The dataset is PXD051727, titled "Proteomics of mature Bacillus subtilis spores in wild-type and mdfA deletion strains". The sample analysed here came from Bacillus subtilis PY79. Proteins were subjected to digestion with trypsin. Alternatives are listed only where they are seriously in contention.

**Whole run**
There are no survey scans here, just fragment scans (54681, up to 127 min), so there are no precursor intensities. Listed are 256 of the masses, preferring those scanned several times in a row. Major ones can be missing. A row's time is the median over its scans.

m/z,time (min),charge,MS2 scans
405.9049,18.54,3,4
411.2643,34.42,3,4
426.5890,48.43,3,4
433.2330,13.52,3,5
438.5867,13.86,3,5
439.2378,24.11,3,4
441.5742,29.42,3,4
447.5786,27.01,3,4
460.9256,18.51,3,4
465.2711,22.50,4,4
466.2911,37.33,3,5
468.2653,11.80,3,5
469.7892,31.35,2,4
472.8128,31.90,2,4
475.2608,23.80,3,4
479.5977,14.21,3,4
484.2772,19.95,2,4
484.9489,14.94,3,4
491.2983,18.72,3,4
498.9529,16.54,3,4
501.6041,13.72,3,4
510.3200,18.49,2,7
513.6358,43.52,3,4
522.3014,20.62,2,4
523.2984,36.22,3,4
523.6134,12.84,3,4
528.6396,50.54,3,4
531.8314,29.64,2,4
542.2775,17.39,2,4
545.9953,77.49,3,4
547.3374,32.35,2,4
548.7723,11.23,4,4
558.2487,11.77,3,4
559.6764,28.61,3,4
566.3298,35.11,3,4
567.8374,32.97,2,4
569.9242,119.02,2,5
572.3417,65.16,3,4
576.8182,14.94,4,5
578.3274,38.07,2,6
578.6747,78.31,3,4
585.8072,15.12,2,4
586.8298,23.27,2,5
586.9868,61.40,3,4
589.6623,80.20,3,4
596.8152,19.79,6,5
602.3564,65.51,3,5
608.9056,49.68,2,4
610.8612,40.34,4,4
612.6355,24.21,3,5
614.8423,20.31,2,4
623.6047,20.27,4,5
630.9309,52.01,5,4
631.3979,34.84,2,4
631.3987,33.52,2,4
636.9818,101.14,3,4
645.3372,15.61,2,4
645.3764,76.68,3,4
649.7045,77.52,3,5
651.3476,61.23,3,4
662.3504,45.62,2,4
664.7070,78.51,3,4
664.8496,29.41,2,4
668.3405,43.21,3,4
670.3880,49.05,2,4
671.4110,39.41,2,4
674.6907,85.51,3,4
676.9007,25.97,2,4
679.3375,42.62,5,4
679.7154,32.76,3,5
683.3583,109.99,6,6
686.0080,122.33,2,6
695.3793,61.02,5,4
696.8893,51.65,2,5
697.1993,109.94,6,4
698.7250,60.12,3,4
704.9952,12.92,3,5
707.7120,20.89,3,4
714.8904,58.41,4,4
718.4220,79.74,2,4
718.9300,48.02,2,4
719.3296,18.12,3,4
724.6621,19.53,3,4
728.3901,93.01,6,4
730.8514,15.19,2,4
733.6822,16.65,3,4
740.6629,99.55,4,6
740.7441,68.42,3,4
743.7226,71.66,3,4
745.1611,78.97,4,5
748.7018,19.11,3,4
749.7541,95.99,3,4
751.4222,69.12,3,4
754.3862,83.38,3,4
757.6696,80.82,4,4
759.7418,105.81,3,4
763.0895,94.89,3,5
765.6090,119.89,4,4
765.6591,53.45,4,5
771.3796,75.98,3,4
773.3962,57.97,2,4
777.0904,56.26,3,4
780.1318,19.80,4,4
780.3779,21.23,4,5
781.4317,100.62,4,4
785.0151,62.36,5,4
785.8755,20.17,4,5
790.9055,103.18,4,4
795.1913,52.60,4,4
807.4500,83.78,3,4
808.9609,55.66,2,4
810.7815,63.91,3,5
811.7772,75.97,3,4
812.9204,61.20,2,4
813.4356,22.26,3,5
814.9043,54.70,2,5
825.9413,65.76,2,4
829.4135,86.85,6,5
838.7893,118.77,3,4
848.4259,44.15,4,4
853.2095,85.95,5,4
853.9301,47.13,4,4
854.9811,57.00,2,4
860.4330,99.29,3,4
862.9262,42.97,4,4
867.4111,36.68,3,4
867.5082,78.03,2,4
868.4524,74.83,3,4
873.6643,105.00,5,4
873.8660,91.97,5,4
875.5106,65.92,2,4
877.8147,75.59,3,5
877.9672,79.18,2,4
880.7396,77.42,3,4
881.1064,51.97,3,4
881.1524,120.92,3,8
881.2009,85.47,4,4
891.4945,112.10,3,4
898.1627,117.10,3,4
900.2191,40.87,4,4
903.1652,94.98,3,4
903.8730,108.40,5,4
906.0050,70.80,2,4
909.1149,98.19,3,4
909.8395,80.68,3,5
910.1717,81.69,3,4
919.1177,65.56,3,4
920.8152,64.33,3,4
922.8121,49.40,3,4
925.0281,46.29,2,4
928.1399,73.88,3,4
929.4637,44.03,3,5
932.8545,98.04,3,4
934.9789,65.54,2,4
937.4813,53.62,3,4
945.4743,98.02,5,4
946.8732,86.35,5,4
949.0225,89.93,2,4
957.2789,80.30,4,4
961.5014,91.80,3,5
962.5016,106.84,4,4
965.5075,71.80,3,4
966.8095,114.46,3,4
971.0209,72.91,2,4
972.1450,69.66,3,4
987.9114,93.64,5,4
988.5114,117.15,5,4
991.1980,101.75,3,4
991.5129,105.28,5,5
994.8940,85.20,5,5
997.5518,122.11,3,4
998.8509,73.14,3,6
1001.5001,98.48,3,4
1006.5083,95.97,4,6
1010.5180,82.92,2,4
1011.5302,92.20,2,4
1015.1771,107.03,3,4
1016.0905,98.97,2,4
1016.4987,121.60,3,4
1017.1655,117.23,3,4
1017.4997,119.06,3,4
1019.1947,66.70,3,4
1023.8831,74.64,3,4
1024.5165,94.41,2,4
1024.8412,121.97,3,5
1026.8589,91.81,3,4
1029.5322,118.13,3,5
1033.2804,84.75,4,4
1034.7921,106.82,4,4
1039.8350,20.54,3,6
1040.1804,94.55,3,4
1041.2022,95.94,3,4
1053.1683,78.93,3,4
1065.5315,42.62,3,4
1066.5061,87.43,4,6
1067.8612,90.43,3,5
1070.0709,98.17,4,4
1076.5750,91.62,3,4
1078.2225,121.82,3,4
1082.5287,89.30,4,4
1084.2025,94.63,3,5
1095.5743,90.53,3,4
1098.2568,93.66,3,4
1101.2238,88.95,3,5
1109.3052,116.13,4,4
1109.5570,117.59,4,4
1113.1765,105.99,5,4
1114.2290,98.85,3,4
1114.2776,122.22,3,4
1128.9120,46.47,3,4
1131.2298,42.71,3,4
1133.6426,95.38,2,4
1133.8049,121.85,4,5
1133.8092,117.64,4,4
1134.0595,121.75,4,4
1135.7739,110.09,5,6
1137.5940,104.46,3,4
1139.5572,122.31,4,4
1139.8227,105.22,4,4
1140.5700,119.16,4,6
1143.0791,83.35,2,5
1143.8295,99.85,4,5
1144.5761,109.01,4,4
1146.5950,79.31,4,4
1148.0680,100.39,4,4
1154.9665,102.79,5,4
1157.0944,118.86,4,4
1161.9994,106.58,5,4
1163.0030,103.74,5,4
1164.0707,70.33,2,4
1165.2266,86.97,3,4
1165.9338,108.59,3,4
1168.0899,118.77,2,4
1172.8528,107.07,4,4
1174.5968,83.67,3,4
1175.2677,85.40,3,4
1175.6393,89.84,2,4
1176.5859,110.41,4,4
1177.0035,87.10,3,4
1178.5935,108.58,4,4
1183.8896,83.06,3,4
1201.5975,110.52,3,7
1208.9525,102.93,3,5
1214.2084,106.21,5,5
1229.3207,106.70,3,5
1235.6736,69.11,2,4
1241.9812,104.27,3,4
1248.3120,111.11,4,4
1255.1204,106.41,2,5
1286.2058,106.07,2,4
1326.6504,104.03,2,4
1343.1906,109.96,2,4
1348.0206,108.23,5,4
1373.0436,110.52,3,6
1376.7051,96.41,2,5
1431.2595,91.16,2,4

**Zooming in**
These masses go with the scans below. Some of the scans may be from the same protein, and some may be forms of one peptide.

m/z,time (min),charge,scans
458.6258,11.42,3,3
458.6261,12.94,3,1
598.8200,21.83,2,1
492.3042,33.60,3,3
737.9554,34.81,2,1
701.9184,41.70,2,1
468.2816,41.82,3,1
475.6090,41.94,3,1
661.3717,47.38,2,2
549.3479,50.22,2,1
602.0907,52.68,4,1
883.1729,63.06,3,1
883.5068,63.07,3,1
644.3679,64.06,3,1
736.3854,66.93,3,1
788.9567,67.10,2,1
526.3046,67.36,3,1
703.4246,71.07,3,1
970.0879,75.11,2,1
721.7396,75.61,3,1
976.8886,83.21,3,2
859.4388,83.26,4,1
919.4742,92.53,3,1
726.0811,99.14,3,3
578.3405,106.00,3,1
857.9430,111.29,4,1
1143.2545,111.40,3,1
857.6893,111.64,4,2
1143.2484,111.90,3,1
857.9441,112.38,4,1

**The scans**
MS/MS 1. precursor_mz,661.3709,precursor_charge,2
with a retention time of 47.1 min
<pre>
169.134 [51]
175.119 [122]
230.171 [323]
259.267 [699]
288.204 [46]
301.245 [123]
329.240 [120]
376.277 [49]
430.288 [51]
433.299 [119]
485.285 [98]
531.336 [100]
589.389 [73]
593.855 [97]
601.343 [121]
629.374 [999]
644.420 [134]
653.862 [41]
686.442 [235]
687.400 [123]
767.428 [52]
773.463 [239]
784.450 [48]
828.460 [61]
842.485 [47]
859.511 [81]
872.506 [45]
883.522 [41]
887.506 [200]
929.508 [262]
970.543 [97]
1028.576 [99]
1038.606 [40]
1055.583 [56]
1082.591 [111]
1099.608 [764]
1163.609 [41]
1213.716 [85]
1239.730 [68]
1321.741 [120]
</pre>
Proposed peptide: [TMT6plex]-VTTLENM[Oxidation]IR, probability 0.99
Peaks accounted for: y1 at 175.119, whole tag at 230.171, y2 at 288.204, a1 at 301.245, b1 at 329.240, b2 at 430.288, y4-CH4SO at 485.285, b3 at 531.336, prec-CH4SO++ at 629.374, b4 at 644.420, b5 at 773.463, y7-CH4SO at 828.460, a6 at 859.511, b6 at 887.506, y8-CH4SO at 929.508, b7-CH4SO at 970.543, prec at 1321.741

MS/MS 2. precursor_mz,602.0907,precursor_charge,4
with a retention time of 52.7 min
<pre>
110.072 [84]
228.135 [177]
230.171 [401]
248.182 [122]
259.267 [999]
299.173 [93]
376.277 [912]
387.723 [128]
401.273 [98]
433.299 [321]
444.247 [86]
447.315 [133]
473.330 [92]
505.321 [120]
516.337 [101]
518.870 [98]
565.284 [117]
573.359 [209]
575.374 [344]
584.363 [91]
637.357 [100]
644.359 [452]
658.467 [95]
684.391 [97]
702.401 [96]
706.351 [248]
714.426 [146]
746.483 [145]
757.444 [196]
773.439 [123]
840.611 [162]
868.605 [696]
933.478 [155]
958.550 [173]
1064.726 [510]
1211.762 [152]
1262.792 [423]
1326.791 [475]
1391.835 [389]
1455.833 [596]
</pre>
Proposed peptide: [TMT6plex]-K[TMT6plex]APLPVM[Oxidation]DEIAEGM[Oxidation]GK[TMT6plex], probability 0.99
Peaks accounted for: whole tag at 230.171, y1 at 376.277, y2 at 433.299, y3-CH4SO at 516.337, y4-CH4SO at 573.359, y4 at 637.357, b2 at 658.467, y5-CH4SO at 702.401, y6-CH4SO at 773.439, a4 at 840.611, b4 at 868.605, b6 at 1064.726, b7 at 1211.762, b8-CH4SO at 1262.792, b8 at 1326.791, b9-CH4SO at 1391.835, b9 at 1455.833

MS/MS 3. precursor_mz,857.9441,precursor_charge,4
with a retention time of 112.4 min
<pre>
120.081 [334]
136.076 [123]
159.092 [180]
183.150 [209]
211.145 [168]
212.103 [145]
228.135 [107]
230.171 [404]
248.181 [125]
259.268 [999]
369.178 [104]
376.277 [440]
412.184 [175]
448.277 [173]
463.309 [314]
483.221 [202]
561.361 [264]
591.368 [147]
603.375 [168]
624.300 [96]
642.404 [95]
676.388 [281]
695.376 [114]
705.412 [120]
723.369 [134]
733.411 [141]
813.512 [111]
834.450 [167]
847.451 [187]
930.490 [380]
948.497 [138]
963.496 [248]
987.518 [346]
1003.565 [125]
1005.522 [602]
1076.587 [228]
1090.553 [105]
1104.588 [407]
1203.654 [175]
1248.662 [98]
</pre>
Proposed peptide: [TMT6plex]-AFIN[Deamidated]GNTGVVFGEWSEIQTAIEENQSK[TMT6plex] isolated at M+1, probability 0.90
Peaks accounted for: immonium F at 120.081, immonium W at 159.092, whole tag at 230.171, y1 at 376.277, b2 at 448.277, y2 at 463.309, b3 at 561.361, y3 at 591.368, b4 at 676.388, y4 at 705.412, b5 at 733.411, y5 at 834.450, b6 at 847.451, b7-H2O at 930.490, b7 at 948.497, y6 at 963.496, b8-H2O at 987.518, b8 at 1005.522, y7 at 1076.587, b9 at 1104.588, b10 at 1203.654, y9 at 1248.662

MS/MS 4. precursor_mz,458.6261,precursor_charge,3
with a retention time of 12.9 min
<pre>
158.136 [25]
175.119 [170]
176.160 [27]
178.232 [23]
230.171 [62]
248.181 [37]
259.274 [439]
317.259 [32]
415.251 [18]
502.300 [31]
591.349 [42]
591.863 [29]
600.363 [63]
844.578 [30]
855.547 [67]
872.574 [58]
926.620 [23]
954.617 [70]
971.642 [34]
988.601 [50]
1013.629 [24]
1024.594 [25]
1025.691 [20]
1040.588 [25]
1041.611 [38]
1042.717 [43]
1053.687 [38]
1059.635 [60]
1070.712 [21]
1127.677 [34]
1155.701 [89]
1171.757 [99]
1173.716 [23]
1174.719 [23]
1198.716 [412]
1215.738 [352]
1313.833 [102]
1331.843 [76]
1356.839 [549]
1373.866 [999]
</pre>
Proposed peptide: [TMT6plex]-RK[TMT6plex]EVVER, probability 0.90
Peaks accounted for: y1 at 175.119, whole tag at 230.171, y4 at 502.300, b6-NH3++ at 591.863, a3 at 844.578, b3-NH3 at 855.547, b3 at 872.574, b4-NH3 at 954.617, b4 at 971.642, y6 at 988.601, a5 at 1042.717, b5-NH3 at 1053.687, b5 at 1070.712, prec at 1373.866

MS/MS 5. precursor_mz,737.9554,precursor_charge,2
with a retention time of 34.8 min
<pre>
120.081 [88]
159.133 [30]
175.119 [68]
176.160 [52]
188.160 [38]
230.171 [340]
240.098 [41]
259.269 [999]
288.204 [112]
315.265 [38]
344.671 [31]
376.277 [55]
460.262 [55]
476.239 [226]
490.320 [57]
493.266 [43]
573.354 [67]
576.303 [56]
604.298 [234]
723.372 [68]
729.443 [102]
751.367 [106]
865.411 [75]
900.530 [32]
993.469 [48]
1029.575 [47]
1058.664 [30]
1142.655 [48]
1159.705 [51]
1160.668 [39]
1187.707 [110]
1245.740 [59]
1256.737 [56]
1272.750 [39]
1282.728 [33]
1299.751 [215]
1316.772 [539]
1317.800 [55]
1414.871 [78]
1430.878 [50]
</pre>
Proposed peptide: [TMT6plex]-TEIK[TMT6plex]QELR, probability 0.90
Peaks accounted for: y1 at 175.119, whole tag at 230.171, y2 at 288.204, b2 at 460.262, prec-NH3++ at 729.443, b5 at 1058.664, a6 at 1159.705, b6 at 1187.707

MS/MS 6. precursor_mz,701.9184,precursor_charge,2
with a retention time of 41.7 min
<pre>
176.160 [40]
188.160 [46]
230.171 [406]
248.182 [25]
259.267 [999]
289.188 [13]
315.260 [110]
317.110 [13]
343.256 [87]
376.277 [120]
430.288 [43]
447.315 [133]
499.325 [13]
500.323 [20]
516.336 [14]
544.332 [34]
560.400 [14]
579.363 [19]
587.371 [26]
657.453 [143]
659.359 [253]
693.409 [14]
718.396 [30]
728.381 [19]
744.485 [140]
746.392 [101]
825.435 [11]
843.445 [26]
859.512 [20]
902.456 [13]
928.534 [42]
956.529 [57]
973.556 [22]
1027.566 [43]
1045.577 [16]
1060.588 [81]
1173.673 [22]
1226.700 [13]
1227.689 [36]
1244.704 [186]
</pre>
Proposed peptide: [TMT6plex]-ISNDSPIAK[TMT6plex], probability 0.99
Peaks accounted for: whole tag at 230.171, a1 at 315.260, internal SND at 317.110, b1 at 343.256, y1 at 376.277, b2 at 430.288, y2 at 447.315, a3 at 516.336, b3 at 544.332, y3 at 560.400, y4 at 657.453, b4 at 659.359, prec-NH3++ at 693.409, a5 at 718.396, b5-H2O at 728.381, y5 at 744.485, b5 at 746.392, b6-H2O at 825.435, b6 at 843.445, y6 at 859.512, a7 at 928.534, b7 at 956.529, y7 at 973.556, b8 at 1027.566, y8 at 1060.588

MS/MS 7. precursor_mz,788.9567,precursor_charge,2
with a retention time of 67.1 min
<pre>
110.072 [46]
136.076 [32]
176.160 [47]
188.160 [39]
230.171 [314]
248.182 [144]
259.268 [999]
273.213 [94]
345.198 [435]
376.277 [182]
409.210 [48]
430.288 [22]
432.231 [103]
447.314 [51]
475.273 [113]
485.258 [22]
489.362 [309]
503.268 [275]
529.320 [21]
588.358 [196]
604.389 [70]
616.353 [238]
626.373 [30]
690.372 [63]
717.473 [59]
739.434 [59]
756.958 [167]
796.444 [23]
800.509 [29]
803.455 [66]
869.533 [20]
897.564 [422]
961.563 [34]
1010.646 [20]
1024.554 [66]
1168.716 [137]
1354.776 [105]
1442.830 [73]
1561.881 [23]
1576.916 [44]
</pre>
Proposed peptide: [TMT6plex]-N[Deamidated]SAIPM[Oxidation]LDLK[TMT6plex], probability 0.99
Peaks accounted for: whole tag at 230.171, b1 at 345.198, y1 at 376.277, b2 at 432.231, a3 at 475.273, b3-H2O at 485.258, y2 at 489.362, b3 at 503.268, a4 at 588.358, y3 at 604.389, b4 at 616.353, y4 at 717.473, prec-CH4SO++ at 756.958, b6-CH4SO at 796.444, y5-CH4SO at 800.509, y6-CH4SO at 897.564, y6 at 961.563, y7-CH4SO at 1010.646, b8-CH4SO at 1024.554, y9-CH4SO at 1168.716, prec at 1576.916

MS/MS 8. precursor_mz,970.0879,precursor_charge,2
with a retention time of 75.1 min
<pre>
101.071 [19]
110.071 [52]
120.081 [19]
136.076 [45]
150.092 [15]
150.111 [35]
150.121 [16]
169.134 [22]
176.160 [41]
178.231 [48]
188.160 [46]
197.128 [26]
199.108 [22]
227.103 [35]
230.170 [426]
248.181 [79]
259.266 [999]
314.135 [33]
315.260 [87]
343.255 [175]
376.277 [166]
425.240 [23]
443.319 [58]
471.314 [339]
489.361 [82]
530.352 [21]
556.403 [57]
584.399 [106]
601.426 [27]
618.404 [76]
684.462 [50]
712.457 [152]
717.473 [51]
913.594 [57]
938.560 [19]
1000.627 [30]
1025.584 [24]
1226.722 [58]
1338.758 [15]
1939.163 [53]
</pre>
Proposed peptide: [TMT6plex]-LQIQPESPVVELK[TMT6plex] isolated at M+1, probability 0.99
Peaks accounted for: immonium Q at 101.071, internal PV-CO at 169.134, internal PV at 197.128, internal PE-CO at 199.108, internal PE at 227.103, whole tag at 230.170, internal PES at 314.135, a1 at 315.260, b1 at 343.255, y1 at 376.277, internal PVVE at 425.240, a2 at 443.319, b2 at 471.314, y2 at 489.361, a3 at 556.403, b3 at 584.399, y3 at 618.404, a4 at 684.462, b4 at 712.457, y4 at 717.473, y6 at 913.594, b6 at 938.560, y7 at 1000.627, b7 at 1025.584, y9 at 1226.722

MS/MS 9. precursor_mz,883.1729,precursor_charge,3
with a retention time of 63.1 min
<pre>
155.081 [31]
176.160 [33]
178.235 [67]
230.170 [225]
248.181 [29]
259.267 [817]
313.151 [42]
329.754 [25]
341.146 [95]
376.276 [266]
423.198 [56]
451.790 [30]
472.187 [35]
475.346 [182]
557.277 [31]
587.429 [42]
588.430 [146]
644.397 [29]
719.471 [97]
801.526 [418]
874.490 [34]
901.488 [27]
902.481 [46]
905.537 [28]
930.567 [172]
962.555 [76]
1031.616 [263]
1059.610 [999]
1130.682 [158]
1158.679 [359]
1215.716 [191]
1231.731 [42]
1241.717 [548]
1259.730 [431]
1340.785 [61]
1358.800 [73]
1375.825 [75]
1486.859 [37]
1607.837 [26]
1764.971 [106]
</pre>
Proposed peptide: [TMT6plex]-K[TMT6plex]VDEEVTVQTPGGEMLVK[TMT6plex] isolated at M+1, probability 0.99
Peaks accounted for: internal PG at 155.081, whole tag at 230.170, internal TPGG at 313.151, internal PGGE at 341.146, y1 at 376.276, internal PGGEM at 472.187, y2 at 475.346, b1 at 587.429, y3 at 588.430, y4 at 719.471, b3 at 801.526, y6 at 905.537, b4 at 930.567, y7 at 962.555, a5 at 1031.616, b5 at 1059.610, a6 at 1130.682, b6 at 1158.679, a7 at 1231.731, b7-H2O at 1241.717, b7 at 1259.730, b8-H2O at 1340.785, b8 at 1358.800, b9 at 1486.859

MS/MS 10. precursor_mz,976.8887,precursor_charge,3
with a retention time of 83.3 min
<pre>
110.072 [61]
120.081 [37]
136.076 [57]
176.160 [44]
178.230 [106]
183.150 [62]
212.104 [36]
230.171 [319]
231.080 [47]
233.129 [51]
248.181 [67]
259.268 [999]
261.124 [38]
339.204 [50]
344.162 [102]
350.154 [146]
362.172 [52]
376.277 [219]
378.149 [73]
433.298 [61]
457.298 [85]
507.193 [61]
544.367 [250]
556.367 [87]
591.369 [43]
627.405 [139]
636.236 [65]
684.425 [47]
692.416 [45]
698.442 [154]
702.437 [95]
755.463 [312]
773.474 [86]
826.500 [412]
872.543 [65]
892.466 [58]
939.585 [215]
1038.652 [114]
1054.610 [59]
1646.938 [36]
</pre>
Proposed peptide: [TMT6plex]-GAVVAAGAIVVN[Deamidated]DVEPYTVVAGTPAK[TMT6plex] isolated at M+1, probability 0.80; alternatively [TMT6plex]-GAVVAAGAIVVNDVEPYTVVAGTPAK[TMT6plex] isolated at M+2, probability 0.10
Peaks accounted for under the best match: immonium Y at 136.076, whole tag at 230.171, internal PY-CO at 233.129, internal PY at 261.124, internal PYT-H2O at 344.162, internal PYT at 362.172, y1 at 376.277, b3 at 457.298, y3 at 544.367, b4 at 556.367, b5 at 627.405, y5-H2O at 684.425, b6 at 698.442, y5 at 702.437, b7 at 755.463, y6 at 773.474, b8 at 826.500, y7 at 872.543, b9 at 939.585, b10 at 1038.652

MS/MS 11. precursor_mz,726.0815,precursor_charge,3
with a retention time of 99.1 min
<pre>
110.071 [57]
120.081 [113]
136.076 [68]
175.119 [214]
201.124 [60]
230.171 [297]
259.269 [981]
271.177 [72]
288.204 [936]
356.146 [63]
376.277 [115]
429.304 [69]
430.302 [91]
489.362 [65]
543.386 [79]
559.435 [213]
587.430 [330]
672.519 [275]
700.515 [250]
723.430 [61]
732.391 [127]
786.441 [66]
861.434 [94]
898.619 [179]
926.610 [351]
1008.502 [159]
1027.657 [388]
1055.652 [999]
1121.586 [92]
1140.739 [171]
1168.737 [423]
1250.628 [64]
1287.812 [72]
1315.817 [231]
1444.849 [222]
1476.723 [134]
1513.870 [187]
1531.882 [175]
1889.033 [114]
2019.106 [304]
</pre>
Proposed peptide: [TMT6plex]-K[TMT6plex]LPEEIFESLEDIR, probability 0.99
Peaks accounted for: immonium F at 120.081, y1 at 175.119, internal SL at 201.124, whole tag at 230.171, y2-NH3 at 271.177, y2 at 288.204, internal PEE at 356.146, a1 at 559.435, b1 at 587.430, a2 at 672.519, b2 at 700.515, y6 at 732.391, y7 at 861.434, a4 at 898.619, b4 at 926.610, y8 at 1008.502, a5 at 1027.657, b5 at 1055.652, y9 at 1121.586, a6 at 1140.739, b6 at 1168.737, y10 at 1250.628, a7 at 1287.812, b7 at 1315.817, b8 at 1444.849, y12 at 1476.723, b9-H2O at 1513.870, b9 at 1531.882, b12 at 1889.033

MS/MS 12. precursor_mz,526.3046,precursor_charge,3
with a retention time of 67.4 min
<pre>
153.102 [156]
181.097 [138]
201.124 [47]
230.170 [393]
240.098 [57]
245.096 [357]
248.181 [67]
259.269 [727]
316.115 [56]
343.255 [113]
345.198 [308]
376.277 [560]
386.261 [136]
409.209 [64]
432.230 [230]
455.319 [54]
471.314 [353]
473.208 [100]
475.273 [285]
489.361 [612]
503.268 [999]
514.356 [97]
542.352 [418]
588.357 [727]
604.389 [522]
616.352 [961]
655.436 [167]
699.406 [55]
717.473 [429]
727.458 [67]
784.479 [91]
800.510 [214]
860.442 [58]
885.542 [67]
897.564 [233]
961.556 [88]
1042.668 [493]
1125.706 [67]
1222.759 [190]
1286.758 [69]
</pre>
The same neutral mass as scan 7, in a different charge state and at about the same time. Shared peaks include that scan's b2, b3, b4, y1, y2, y3, y4 and y6.
Proposed peptide: [TMT6plex]-N[Deamidated]SAIPM[Oxidation]LDLK[TMT6plex], probability 0.99
Peaks accounted for: whole tag at 230.170, internal PM[Oxidation] at 245.096, b1 at 345.198, y1 at 376.277, b2 at 432.230, internal PM[Oxidation]LD at 473.208, a3 at 475.273, y2 at 489.361, b3 at 503.268, a4 at 588.357, y3 at 604.389, b4 at 616.352, y4 at 717.473, y5-CH4SO at 800.510, b6 at 860.442, y6-CH4SO at 897.564, y6 at 961.556

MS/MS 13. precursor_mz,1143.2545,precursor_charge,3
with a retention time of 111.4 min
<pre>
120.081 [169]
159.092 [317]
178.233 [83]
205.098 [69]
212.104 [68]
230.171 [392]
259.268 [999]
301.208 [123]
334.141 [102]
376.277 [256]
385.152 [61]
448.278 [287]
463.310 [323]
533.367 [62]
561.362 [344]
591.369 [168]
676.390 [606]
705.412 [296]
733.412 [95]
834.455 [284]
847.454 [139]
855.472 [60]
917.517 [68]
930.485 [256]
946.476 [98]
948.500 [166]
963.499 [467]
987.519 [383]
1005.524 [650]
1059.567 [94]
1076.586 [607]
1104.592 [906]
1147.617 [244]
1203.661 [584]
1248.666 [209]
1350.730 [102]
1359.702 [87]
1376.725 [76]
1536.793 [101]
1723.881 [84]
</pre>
Proposed peptide: [TMT6plex]-AFIN[Deamidated]GNTGVVFGEWSEIQTAIEENQSK[TMT6plex], probability 0.99
Peaks accounted for: immonium F at 120.081, immonium W at 159.092, internal FG at 205.098, whole tag at 230.171, b1 at 301.208, internal FGE at 334.141, y1 at 376.277, b2 at 448.278, y2 at 463.310, a3 at 533.367, b3 at 561.362, y3 at 591.369, b4 at 676.390, y4 at 705.412, b5 at 733.412, y5 at 834.455, b6 at 847.454, b7-H2O at 930.485, b7 at 948.500, y6 at 963.499, b8-H2O at 987.519, b8 at 1005.524, y7 at 1076.586, b9 at 1104.592, y8 at 1147.617, b10 at 1203.661, y9 at 1248.666, b11 at 1350.730, y10-NH3 at 1359.702, y10 at 1376.725, b13 at 1536.793

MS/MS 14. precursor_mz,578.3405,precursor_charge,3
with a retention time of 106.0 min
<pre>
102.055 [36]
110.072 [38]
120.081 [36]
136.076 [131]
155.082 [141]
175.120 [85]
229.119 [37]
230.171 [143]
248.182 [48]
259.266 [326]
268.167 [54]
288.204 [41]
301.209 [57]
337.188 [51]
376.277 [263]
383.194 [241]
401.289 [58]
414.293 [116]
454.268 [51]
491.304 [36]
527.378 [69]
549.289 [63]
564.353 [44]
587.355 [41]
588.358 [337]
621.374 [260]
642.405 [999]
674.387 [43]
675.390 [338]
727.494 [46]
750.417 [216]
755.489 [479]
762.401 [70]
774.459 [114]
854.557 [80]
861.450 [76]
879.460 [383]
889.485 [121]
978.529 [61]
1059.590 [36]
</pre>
Proposed peptide: [TMT6plex]-AILDLVEEGYLIR, probability 0.99
Peaks accounted for: immonium E at 102.055, immonium Y at 136.076, y1 at 175.120, internal LD at 229.119, whole tag at 230.171, y2 at 288.204, b1 at 301.209, y3 at 401.289, b2 at 414.293, b3 at 527.378, y4 at 564.353, y5 at 621.374, b4 at 642.405, a5 at 727.494, y6 at 750.417, b5 at 755.489, b6 at 854.557, y7-H2O at 861.450, y7 at 879.460, y8 at 978.529

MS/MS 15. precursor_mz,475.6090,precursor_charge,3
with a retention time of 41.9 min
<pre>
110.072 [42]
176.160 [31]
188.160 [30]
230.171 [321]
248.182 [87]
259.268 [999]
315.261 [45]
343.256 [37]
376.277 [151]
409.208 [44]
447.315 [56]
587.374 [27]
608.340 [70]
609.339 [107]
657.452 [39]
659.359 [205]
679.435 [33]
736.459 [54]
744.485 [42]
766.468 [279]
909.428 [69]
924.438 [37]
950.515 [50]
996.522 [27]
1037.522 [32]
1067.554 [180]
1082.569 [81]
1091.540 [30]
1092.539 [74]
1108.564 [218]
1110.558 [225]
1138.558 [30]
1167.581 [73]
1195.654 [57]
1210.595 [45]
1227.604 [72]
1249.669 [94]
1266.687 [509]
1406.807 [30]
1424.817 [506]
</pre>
Proposed peptide: [TMT6plex]-ISNDSPIAK[TMT6plex] with a sodium ion in place of a proton (+21.982 Da); the site is not settled, probability 0.40
Peaks accounted for: whole tag at 230.171, a1 at 315.261, b1 at 343.256, y1 at 376.277, y2 at 447.315, y4 at 657.452, y5 at 744.485, y8 at 1082.569, prec at 1424.817

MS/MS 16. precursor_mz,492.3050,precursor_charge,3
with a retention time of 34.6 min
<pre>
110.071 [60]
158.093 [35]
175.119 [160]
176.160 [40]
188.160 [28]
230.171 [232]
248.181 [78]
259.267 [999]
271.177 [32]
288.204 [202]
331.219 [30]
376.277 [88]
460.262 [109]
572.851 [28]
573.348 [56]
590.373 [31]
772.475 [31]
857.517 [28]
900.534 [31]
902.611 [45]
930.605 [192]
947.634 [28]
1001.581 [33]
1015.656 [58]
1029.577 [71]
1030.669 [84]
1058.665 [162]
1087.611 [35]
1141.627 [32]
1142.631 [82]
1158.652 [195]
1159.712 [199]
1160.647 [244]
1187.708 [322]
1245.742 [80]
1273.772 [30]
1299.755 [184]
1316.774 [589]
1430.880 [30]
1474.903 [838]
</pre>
The same neutral mass as scan 5, in a different charge state and at about the same time. Shared peaks include that scan's b2, b5, b6, y1 and y2.
Proposed peptide: [TMT6plex]-TEIK[TMT6plex]QELR, probability 0.99
Peaks accounted for: y1-NH3 at 158.093, y1 at 175.119, whole tag at 230.171, y2-NH3 at 271.177, y2 at 288.204, b1 at 331.219, b2 at 460.262, y7++ at 572.851, b3 at 573.348, a4 at 902.611, b4 at 930.605, y6 at 1015.656, a5 at 1030.669, b5 at 1058.665, a6 at 1159.712, b6 at 1187.708, prec at 1474.903

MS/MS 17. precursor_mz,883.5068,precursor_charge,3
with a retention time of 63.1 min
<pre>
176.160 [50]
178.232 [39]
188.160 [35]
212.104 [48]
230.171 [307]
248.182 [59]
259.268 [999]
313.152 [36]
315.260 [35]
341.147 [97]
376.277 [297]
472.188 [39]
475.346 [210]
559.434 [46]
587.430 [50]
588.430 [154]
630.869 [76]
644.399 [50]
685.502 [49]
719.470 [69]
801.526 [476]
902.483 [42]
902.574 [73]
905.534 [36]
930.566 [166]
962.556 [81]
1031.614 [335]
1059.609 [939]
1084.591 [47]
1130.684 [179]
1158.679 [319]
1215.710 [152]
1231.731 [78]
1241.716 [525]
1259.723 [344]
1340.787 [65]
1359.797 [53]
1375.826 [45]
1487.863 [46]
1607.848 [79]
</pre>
Proposed peptide: [TMT6plex]-K[TMT6plex]VDEEVTVQTPGGEMLVK[TMT6plex] isolated at M+2, probability 0.99
Peaks accounted for: internal PGG at 212.104, whole tag at 230.171, internal TPGG at 313.152, internal PGGE at 341.147, y1 at 376.277, internal PGGEM at 472.188, y2 at 475.346, a1 at 559.434, b1 at 587.430, y3 at 588.430, y4 at 719.470, b3 at 801.526, a4 at 902.574, y6 at 905.534, b4 at 930.566, y7 at 962.556, a5 at 1031.614, b5 at 1059.609, a6 at 1130.684, b6 at 1158.679, a7 at 1231.731, b7-H2O at 1241.716, b7 at 1259.723, b8-H2O at 1340.787

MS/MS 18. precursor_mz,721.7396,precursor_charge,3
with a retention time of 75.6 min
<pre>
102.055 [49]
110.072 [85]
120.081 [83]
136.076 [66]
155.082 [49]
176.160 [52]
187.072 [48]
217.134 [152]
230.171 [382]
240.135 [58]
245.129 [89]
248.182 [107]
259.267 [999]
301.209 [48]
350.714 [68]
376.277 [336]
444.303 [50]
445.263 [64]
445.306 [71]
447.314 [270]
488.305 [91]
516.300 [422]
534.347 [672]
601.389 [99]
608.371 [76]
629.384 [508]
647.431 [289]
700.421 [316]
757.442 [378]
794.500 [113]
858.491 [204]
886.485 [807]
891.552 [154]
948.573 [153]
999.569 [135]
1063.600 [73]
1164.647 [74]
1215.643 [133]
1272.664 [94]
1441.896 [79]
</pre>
Proposed peptide: [TMT6plex]-ASGAIAGEITDGPFLSAK[TMT6plex], probability 0.99
Peaks accounted for: immonium E at 102.055, immonium F at 120.081, internal GP at 155.082, internal GE at 187.072, internal PF-CO at 217.134, whole tag at 230.171, internal PF at 245.129, b1 at 301.209, y1 at 376.277, b3 at 445.263, y2 at 447.314, a4 at 488.305, b4 at 516.300, y3 at 534.347, a5 at 601.389, b5 at 629.384, y4 at 647.431, b6 at 700.421, b7 at 757.442, y5 at 794.500, a8 at 858.491, b8 at 886.485, y6 at 891.552, y7 at 948.573, b9 at 999.569, y8 at 1063.600, y9 at 1164.647, b11 at 1215.643, b12 at 1272.664

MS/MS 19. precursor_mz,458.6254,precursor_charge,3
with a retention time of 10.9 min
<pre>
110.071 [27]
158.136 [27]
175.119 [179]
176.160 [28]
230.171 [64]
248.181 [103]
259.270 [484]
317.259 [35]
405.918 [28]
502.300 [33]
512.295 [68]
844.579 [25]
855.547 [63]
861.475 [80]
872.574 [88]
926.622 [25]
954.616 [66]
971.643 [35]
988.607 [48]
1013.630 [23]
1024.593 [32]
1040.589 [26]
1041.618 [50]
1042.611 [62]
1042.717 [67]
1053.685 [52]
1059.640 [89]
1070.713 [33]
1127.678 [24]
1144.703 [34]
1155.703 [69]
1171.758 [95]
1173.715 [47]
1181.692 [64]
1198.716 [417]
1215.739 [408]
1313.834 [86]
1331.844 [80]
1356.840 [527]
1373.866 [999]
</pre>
The same precursor as scan 4, but 2 min earlier. The peaks in common include that scan's b3, b4, b5, y1, y4 and y6.
Proposed peptide: [TMT6plex]-RK[TMT6plex]EVVER, probability 0.90
Peaks accounted for: y1 at 175.119, whole tag at 230.171, y4 at 502.300, a3 at 844.579, b3-NH3 at 855.547, b3 at 872.574, b4-NH3 at 954.616, b4 at 971.643, y6 at 988.607, a5 at 1042.717, b5-NH3 at 1053.685, b5 at 1070.713, prec at 1373.866

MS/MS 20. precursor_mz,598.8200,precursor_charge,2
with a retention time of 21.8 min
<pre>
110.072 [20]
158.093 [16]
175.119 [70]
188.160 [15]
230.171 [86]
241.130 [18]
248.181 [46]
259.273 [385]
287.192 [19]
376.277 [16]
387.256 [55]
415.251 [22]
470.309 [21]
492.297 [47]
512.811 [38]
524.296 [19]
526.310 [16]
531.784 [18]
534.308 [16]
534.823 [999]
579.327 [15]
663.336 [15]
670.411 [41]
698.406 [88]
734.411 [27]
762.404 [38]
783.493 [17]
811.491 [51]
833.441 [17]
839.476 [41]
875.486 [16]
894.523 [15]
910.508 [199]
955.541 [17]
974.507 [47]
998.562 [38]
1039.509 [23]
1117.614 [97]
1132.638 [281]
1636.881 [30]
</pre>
Proposed peptide: [TMT6plex]-GQM[Oxidation]TVLM[Oxidation]R, probability 0.90
Peaks accounted for: y1-NH3 at 158.093, y1 at 175.119, whole tag at 230.171, b1 at 287.192, a2 at 387.256, b2 at 415.251, y4-CH4SO at 470.309, y4 at 534.308, b4 at 663.336, b5-CH4SO at 698.406, a5 at 734.411, b5 at 762.404, b6-CH4SO at 811.491, b6 at 875.486

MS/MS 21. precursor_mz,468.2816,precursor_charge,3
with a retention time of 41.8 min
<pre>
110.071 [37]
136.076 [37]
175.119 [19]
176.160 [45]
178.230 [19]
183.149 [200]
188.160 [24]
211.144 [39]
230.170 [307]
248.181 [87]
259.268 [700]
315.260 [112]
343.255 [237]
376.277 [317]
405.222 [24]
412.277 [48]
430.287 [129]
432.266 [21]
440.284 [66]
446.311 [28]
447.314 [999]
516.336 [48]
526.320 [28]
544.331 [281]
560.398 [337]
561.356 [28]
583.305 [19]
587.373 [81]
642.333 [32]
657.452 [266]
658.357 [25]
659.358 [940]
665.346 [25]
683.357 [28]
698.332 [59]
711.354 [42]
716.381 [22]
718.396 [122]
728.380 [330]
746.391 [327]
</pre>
Same neutral mass as scan 6, in a different charge state and at about the same time. The peaks in common include scan 6's b2, b3, b4, b5, y1, y2, y3 and y4.
Proposed peptide: [TMT6plex]-ISNDSPIAK[TMT6plex], probability 0.99
Peaks accounted for: internal PI-CO at 183.149, internal PI at 211.144, whole tag at 230.170, a1 at 315.260, b1 at 343.255, y1 at 376.277, b2-H2O at 412.277, b2 at 430.287, y2 at 447.314, a3 at 516.336, b3-H2O at 526.320, b3 at 544.331, y3 at 560.398, b4-NH3 at 642.333, y4 at 657.452, b4 at 659.358, a5 at 718.396, b5-H2O at 728.380, b5 at 746.391

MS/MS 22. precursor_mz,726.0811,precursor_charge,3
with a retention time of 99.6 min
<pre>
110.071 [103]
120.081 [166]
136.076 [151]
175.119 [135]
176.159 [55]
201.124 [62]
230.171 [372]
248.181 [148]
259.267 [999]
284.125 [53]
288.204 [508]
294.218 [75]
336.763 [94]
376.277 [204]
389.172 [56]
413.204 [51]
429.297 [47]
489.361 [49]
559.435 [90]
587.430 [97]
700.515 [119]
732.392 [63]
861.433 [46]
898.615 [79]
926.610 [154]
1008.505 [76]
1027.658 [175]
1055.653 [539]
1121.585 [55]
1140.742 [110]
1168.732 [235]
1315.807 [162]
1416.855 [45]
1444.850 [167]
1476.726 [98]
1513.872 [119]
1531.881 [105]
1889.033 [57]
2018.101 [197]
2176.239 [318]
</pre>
Same precursor as scan 11 and at about the same time. Recurring here: that scan's b12, y1, y2, y6, y7, y8, y9 and y12.
Proposed peptide: [TMT6plex]-K[TMT6plex]LPEEIFESLEDIR, probability 0.99
Peaks accounted for: immonium F at 120.081, y1 at 175.119, internal SL at 201.124, whole tag at 230.171, y2 at 288.204, b1++ at 294.218, a1 at 559.435, b1 at 587.430, b2 at 700.515, y6 at 732.392, y7 at 861.433, a4 at 898.615, b4 at 926.610, y8 at 1008.505, a5 at 1027.658, b5 at 1055.653, y9 at 1121.585, a6 at 1140.742, b6 at 1168.732, b7 at 1315.807, a8 at 1416.855, b8 at 1444.850, y12 at 1476.726, b9-H2O at 1513.872, b9 at 1531.881, b12 at 1889.033, prec at 2176.239

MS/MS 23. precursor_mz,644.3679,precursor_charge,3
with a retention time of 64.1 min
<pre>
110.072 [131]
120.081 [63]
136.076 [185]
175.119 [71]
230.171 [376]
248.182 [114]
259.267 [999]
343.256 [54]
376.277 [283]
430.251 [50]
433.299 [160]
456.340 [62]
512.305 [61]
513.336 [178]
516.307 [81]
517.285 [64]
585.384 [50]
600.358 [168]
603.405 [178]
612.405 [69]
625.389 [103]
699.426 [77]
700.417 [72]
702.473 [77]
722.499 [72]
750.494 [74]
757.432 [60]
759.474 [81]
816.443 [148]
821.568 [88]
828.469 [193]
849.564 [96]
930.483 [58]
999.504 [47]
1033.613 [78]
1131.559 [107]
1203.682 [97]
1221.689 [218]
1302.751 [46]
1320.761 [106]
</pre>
Proposed peptide: [TMT6plex]-IIEDDGGSNVVGLGK[TMT6plex], probability 0.98
Peaks accounted for: whole tag at 230.171, b1 at 343.256, y1 at 376.277, y2 at 433.299, b2 at 456.340, b3 at 585.384, y4 at 603.405, b4 at 700.417, y5 at 702.473

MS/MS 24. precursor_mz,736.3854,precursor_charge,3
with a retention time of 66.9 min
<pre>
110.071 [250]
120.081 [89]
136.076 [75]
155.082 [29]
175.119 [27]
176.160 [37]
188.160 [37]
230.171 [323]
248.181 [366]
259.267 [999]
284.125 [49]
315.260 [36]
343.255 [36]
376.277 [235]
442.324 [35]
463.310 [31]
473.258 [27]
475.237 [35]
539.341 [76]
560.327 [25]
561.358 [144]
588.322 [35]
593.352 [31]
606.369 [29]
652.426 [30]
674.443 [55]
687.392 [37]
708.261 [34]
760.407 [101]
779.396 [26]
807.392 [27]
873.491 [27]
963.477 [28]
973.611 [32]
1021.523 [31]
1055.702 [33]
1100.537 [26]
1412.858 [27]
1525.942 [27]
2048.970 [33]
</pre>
Proposed peptide: [TMT6plex]-STLNDITETGM[Oxidation]M[Oxidation]LYK[TMT6plex], probability 0.90
Peaks accounted for: immonium Y at 136.076, whole tag at 230.171, y1 at 376.277, y2 at 539.341, y3 at 652.426, b5 at 760.407, b6 at 873.491

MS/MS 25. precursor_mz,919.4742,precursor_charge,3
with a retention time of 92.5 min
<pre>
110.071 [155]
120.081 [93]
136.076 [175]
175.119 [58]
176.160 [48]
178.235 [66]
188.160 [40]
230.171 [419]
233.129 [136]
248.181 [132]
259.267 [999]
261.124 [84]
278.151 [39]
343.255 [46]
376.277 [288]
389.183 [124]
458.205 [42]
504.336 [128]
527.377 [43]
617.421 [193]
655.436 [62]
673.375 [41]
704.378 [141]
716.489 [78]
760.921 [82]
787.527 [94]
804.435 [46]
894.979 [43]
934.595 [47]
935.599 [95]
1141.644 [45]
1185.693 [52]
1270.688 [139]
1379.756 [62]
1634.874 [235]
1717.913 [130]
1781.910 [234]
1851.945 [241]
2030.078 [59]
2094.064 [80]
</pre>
Proposed peptide: [TMT6plex]-LALQTQQEEHINM[Oxidation]ALEALGVTSD, probability 0.90
Peaks accounted for: immonium H at 110.071, whole tag at 230.171, b1 at 343.255, b3 at 527.377, b4 at 655.436, b10++ at 704.378, b11++ at 760.921, b8 at 1141.644, b9 at 1270.688, b12 at 1634.874, b13-CH4SO at 1717.913, b13 at 1781.910

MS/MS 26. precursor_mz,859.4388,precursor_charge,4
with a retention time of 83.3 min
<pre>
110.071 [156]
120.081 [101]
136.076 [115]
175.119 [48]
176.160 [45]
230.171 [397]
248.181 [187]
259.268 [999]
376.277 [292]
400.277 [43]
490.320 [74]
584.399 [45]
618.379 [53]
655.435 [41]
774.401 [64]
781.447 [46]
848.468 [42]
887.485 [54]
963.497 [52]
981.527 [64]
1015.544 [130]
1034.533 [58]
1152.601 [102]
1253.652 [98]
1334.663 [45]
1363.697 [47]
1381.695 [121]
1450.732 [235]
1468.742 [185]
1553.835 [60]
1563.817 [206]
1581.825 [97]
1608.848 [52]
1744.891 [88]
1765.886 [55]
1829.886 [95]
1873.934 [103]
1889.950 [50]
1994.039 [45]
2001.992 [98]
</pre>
Proposed peptide: [TMT6plex]-WTQELQHTQSIYEQISQAADTEQNK[TMT6plex], probability 0.99
Peaks accounted for: immonium H at 110.071, immonium Y at 136.076, whole tag at 230.171, y1 at 376.277, y2 at 490.320, y3 at 618.379, b4 at 774.401, y5 at 848.468, b5 at 887.485, y6 at 963.497, b6 at 1015.544, y7 at 1034.533, b7 at 1152.601, b8 at 1253.652, b9-H2O at 1363.697, b10-H2O at 1450.732, b10 at 1468.742, a11 at 1553.835, b11-H2O at 1563.817, b11 at 1581.825, b12 at 1744.891, b13 at 1873.934, b14 at 2001.992

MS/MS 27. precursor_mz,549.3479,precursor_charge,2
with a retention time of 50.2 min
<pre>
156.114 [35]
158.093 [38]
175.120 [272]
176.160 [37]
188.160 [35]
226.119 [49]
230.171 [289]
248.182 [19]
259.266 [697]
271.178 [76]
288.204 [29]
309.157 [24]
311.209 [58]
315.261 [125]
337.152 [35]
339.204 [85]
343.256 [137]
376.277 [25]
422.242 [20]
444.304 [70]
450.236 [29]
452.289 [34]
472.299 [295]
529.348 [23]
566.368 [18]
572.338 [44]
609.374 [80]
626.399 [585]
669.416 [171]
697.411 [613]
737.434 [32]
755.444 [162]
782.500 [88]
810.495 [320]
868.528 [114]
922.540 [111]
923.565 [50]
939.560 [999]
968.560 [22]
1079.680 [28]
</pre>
Proposed peptide: [TMT6plex]-IEPGAIIR, probability 0.99
Peaks accounted for: y1-NH3 at 158.093, y1 at 175.120, internal PGA at 226.119, whole tag at 230.171, y2-NH3 at 271.178, y2 at 288.204, a1 at 315.261, internal PGAI at 339.204, b1 at 343.256, a2 at 444.304, internal PGAII at 452.289, b2 at 472.299, y5 at 529.348, y6-NH3 at 609.374, y6 at 626.399, a5 at 669.416, b5 at 697.411, y7-H2O at 737.434, y7 at 755.444, a6 at 782.500, b6 at 810.495

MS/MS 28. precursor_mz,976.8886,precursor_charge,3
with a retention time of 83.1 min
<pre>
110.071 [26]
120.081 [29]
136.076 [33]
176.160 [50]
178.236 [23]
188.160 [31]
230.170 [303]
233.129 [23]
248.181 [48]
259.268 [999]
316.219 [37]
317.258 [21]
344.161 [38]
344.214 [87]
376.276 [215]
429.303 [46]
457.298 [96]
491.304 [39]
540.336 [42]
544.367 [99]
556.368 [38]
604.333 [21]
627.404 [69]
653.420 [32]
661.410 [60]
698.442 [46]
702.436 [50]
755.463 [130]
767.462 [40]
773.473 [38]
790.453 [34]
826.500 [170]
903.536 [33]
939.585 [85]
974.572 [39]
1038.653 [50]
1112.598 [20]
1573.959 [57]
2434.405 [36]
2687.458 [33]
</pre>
Proposed peptide: [TMT6plex]-GAVVAAGAIVVN[Deamidated]DVEPYTVVAGTPAK[TMT6plex] isolated at M+1, probability 0.80; alternatively [TMT6plex]-GAVVAAGAIVVNDVEPYTVVAGTPAK[TMT6plex] isolated at M+2, probability 0.10
Peaks accounted for under the best match: immonium Y at 136.076, whole tag at 230.170, y1 at 376.276, a3 at 429.303, b3 at 457.298, y3 at 544.367, b4 at 556.368, b5 at 627.404, b6 at 698.442, y5 at 702.436, b7 at 755.463, y6 at 773.473, b8 at 826.500, b9 at 939.585, b10 at 1038.653

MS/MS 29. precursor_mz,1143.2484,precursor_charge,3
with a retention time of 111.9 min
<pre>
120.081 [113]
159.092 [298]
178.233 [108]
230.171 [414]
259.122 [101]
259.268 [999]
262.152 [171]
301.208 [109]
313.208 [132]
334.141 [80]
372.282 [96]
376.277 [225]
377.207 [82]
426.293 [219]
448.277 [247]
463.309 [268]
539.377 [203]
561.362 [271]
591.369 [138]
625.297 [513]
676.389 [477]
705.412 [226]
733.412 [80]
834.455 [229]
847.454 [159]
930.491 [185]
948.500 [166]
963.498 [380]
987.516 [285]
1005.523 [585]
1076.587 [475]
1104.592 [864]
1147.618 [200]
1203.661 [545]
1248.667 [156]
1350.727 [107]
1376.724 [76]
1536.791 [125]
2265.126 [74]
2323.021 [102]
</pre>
The same precursor as scan 13. The peaks in common include that scan's y3, y4, y5, y6, y7, y8, y9 and y10.
Proposed peptide: [TMT6plex]-AFIN[Deamidated]GNTGVVFGEWSEIQTAIEENQSK[TMT6plex], probability 0.99
Peaks accounted for: immonium F at 120.081, immonium W at 159.092, whole tag at 230.171, b1 at 301.208, internal FGE at 334.141, y1 at 376.277, b2 at 448.277, y2 at 463.309, b3 at 561.362, y3 at 591.369, b4 at 676.389, y4 at 705.412, b5 at 733.412, y5 at 834.455, b6 at 847.454, b7-H2O at 930.491, b7 at 948.500, y6 at 963.498, b8-H2O at 987.516, b8 at 1005.523, y7 at 1076.587, b9 at 1104.592, y8 at 1147.618, b10 at 1203.661, y9 at 1248.667, b11 at 1350.727, y10 at 1376.724, b13 at 1536.791

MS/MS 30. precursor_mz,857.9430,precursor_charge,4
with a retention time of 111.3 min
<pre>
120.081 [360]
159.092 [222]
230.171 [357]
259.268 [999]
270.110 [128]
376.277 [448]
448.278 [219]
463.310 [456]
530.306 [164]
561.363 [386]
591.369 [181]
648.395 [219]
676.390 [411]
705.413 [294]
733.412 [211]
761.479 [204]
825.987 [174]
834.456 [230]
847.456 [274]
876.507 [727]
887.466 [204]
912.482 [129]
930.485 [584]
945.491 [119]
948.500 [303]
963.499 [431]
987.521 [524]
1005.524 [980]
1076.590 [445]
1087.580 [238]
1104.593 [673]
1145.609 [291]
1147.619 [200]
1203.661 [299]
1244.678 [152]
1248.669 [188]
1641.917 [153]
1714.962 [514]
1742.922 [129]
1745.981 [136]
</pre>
Proposed peptide: [TMT6plex]-AFIN[Deamidated]GNTGVVFGEWSEIQTAIEENQSK[TMT6plex] isolated at M+1, probability 0.90
Peaks accounted for: immonium F at 120.081, immonium W at 159.092, whole tag at 230.171, y1 at 376.277, b2 at 448.278, y2 at 463.310, b3 at 561.363, y3 at 591.369, a4 at 648.395, b4 at 676.390, y4 at 705.413, b5 at 733.412, y5 at 834.456, b6 at 847.456, b7-H2O at 930.485, y6-H2O at 945.491, b7 at 948.500, y6 at 963.499, b8-H2O at 987.521, b8 at 1005.524, y7 at 1076.590, b9 at 1104.593, y8 at 1147.619, b10 at 1203.661, y9 at 1248.669

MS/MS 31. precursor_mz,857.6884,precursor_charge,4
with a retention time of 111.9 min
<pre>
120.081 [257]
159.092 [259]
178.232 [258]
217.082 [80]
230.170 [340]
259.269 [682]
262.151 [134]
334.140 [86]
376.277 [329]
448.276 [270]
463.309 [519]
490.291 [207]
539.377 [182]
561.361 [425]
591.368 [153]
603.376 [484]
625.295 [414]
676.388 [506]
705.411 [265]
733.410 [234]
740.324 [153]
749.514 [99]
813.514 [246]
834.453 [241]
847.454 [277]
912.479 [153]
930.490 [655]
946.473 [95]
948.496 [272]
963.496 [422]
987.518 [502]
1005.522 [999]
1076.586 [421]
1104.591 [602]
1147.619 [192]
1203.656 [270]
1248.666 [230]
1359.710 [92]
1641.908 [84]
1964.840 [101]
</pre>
Same neutral mass as scan 29, in a different charge state and at about the same time. The peaks in common include that scan's y2, y3, y4, y5, y6, y7, y8 and y9.
Proposed peptide: [TMT6plex]-AFIN[Deamidated]GNTGVVFGEWSEIQTAIEENQSK[TMT6plex], probability 0.99
Peaks accounted for: immonium F at 120.081, immonium W at 159.092, internal SE at 217.082, whole tag at 230.170, internal FGE at 334.140, y1 at 376.277, b2 at 448.276, y2 at 463.309, b3 at 561.361, y3 at 591.368, b4 at 676.388, y4 at 705.411, b5 at 733.410, y5 at 834.453, b6 at 847.454, b7-H2O at 930.490, b7 at 948.496, y6 at 963.496, b8-H2O at 987.518, b8 at 1005.522, y7 at 1076.586, b9 at 1104.591, y8 at 1147.619, b10 at 1203.656, y9 at 1248.666, y10-NH3 at 1359.710

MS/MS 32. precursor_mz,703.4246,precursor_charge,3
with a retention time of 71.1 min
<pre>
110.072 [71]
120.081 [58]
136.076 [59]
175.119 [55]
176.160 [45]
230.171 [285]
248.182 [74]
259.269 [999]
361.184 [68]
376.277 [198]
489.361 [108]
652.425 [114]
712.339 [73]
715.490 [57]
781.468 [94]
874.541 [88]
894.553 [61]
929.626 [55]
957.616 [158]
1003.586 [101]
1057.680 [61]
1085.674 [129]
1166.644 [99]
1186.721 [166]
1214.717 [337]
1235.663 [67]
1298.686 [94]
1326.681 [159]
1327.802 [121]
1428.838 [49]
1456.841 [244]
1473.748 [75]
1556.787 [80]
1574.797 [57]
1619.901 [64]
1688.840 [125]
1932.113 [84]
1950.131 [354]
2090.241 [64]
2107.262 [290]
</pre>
Proposed peptide: [TMT6plex]-QK[TMT6plex]LEQELEYLK[TMT6plex], probability 0.99
Peaks accounted for: immonium Y at 136.076, whole tag at 230.171, y1 at 376.277, y2 at 489.361, y3 at 652.425, b2 at 715.490, y4 at 781.468, y5 at 894.553, a4 at 929.626, b4 at 957.616, a5 at 1057.680, b5 at 1085.674, a6 at 1186.721, b6 at 1214.717, b7 at 1327.802, b8 at 1456.841, b9 at 1619.901

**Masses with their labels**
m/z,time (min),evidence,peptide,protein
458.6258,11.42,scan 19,[TMT6plex]-RK[TMT6plex]EVVER,greA
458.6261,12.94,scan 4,[TMT6plex]-RK[TMT6plex]EVVER,greA
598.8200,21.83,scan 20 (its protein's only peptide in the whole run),[TMT6plex]-GQM[Oxidation]TVLM[Oxidation]R,yrdA (rests on one peptide)
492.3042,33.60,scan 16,[TMT6plex]-TEIK[TMT6plex]QELR,dapH
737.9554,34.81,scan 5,[TMT6plex]-TEIK[TMT6plex]QELR,dapH
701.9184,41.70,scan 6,[TMT6plex]-ISNDSPIAK[TMT6plex],greA
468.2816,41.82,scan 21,[TMT6plex]-ISNDSPIAK[TMT6plex],greA
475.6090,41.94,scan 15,"[TMT6plex]-ISNDSPIAK[TMT6plex] plus a sodium ion in place of a proton (+21.982 Da), site not determined (only a guess)","greA, if the peptide is right"
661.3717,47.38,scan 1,[TMT6plex]-VTTLENM[Oxidation]IR,greA
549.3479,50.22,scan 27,[TMT6plex]-IEPGAIIR,dapH
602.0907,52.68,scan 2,[TMT6plex]-K[TMT6plex]APLPVM[Oxidation]DEIAEGM[Oxidation]GK[TMT6plex],ydbA
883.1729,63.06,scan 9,[TMT6plex]-K[TMT6plex]VDEEVTVQTPGGEMLVK[TMT6plex] isolated at M+1,greA
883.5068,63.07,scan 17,[TMT6plex]-K[TMT6plex]VDEEVTVQTPGGEMLVK[TMT6plex] isolated at M+2,greA
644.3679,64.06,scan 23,[TMT6plex]-IIEDDGGSNVVGLGK[TMT6plex],greA
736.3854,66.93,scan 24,[TMT6plex]-STLNDITETGM[Oxidation]M[Oxidation]LYK[TMT6plex],ydbA
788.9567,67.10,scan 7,[TMT6plex]-N[Deamidated]SAIPM[Oxidation]LDLK[TMT6plex],dapH
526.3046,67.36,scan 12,[TMT6plex]-N[Deamidated]SAIPM[Oxidation]LDLK[TMT6plex],dapH
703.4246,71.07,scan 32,[TMT6plex]-QK[TMT6plex]LEQELEYLK[TMT6plex],greA
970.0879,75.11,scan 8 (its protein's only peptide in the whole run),[TMT6plex]-LQIQPESPVVELK[TMT6plex] isolated at M+1,yurK (rests on one peptide)
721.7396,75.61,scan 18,[TMT6plex]-ASGAIAGEITDGPFLSAK[TMT6plex],trmK
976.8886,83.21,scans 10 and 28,[TMT6plex]-GAVVAAGAIVVN[Deamidated]DVEPYTVVAGTPAK[TMT6plex] isolated at M+1 (uncertain),dapH
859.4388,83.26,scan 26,[TMT6plex]-WTQELQHTQSIYEQISQAADTEQNK[TMT6plex],trmK
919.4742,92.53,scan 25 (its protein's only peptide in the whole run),[TMT6plex]-LALQTQQEEHINM[Oxidation]ALEALGVTSD,ycbJ (rests on one peptide)
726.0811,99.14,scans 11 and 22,[TMT6plex]-K[TMT6plex]LPEEIFESLEDIR,ydbA
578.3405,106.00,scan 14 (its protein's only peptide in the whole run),[TMT6plex]-AILDLVEEGYLIR,yurK (rests on one peptide)
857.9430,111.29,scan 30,[TMT6plex]-AFIN[Deamidated]GNTGVVFGEWSEIQTAIEENQSK[TMT6plex] isolated at M+1,dapH
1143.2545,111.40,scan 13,[TMT6plex]-AFIN[Deamidated]GNTGVVFGEWSEIQTAIEENQSK[TMT6plex],dapH
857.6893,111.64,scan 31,[TMT6plex]-AFIN[Deamidated]GNTGVVFGEWSEIQTAIEENQSK[TMT6plex],dapH
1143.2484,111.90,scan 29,[TMT6plex]-AFIN[Deamidated]GNTGVVFGEWSEIQTAIEENQSK[TMT6plex],dapH
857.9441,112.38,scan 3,[TMT6plex]-AFIN[Deamidated]GNTGVVFGEWSEIQTAIEENQSK[TMT6plex] isolated at M+1,dapH

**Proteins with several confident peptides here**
- Scans 1, 4, 6, 9, 17, 19, 21, 23 and 32: 6 peptides of Transcription elongation factor GreA (greA, P80240). These scans cover residues 15-25, 29-35, 65-73, 77-91, 121-129 and 135-152 of its 157 residues. Scan 15 may belong here too.
- Scans 2, 11, 22 and 24: 3 peptides of Uncharacterized protein YdbA (ydbA, P96596). These scans cover residues 83-112 and 242-256 of its 272 residues.
- Scans 3, 5, 7, 10, 12, 13, 16, 27, 28, 29, 30 and 31: 5 peptides of 2,3,4,5-tetrahydropyridine-2,6-dicarboxylate N-acetyltransferase (dapH, O34981). These scans cover residues 41-67, 79-88, 94-101, 189-214 and 227-234 of its 236 residues.
- Scans 8 and 14: 2 peptides of Uncharacterized HTH-type transcriptional regulator YurK (yurK, O32152). These scans cover residues 53-65 and 119-131 of its 242 residues.
- Scans 18 and 26: 2 peptides of tRNA (adenine(22)-N(1))-methyltransferase (trmK, P54471). These scans cover residues 43-60 and 194-218 of its 238 residues.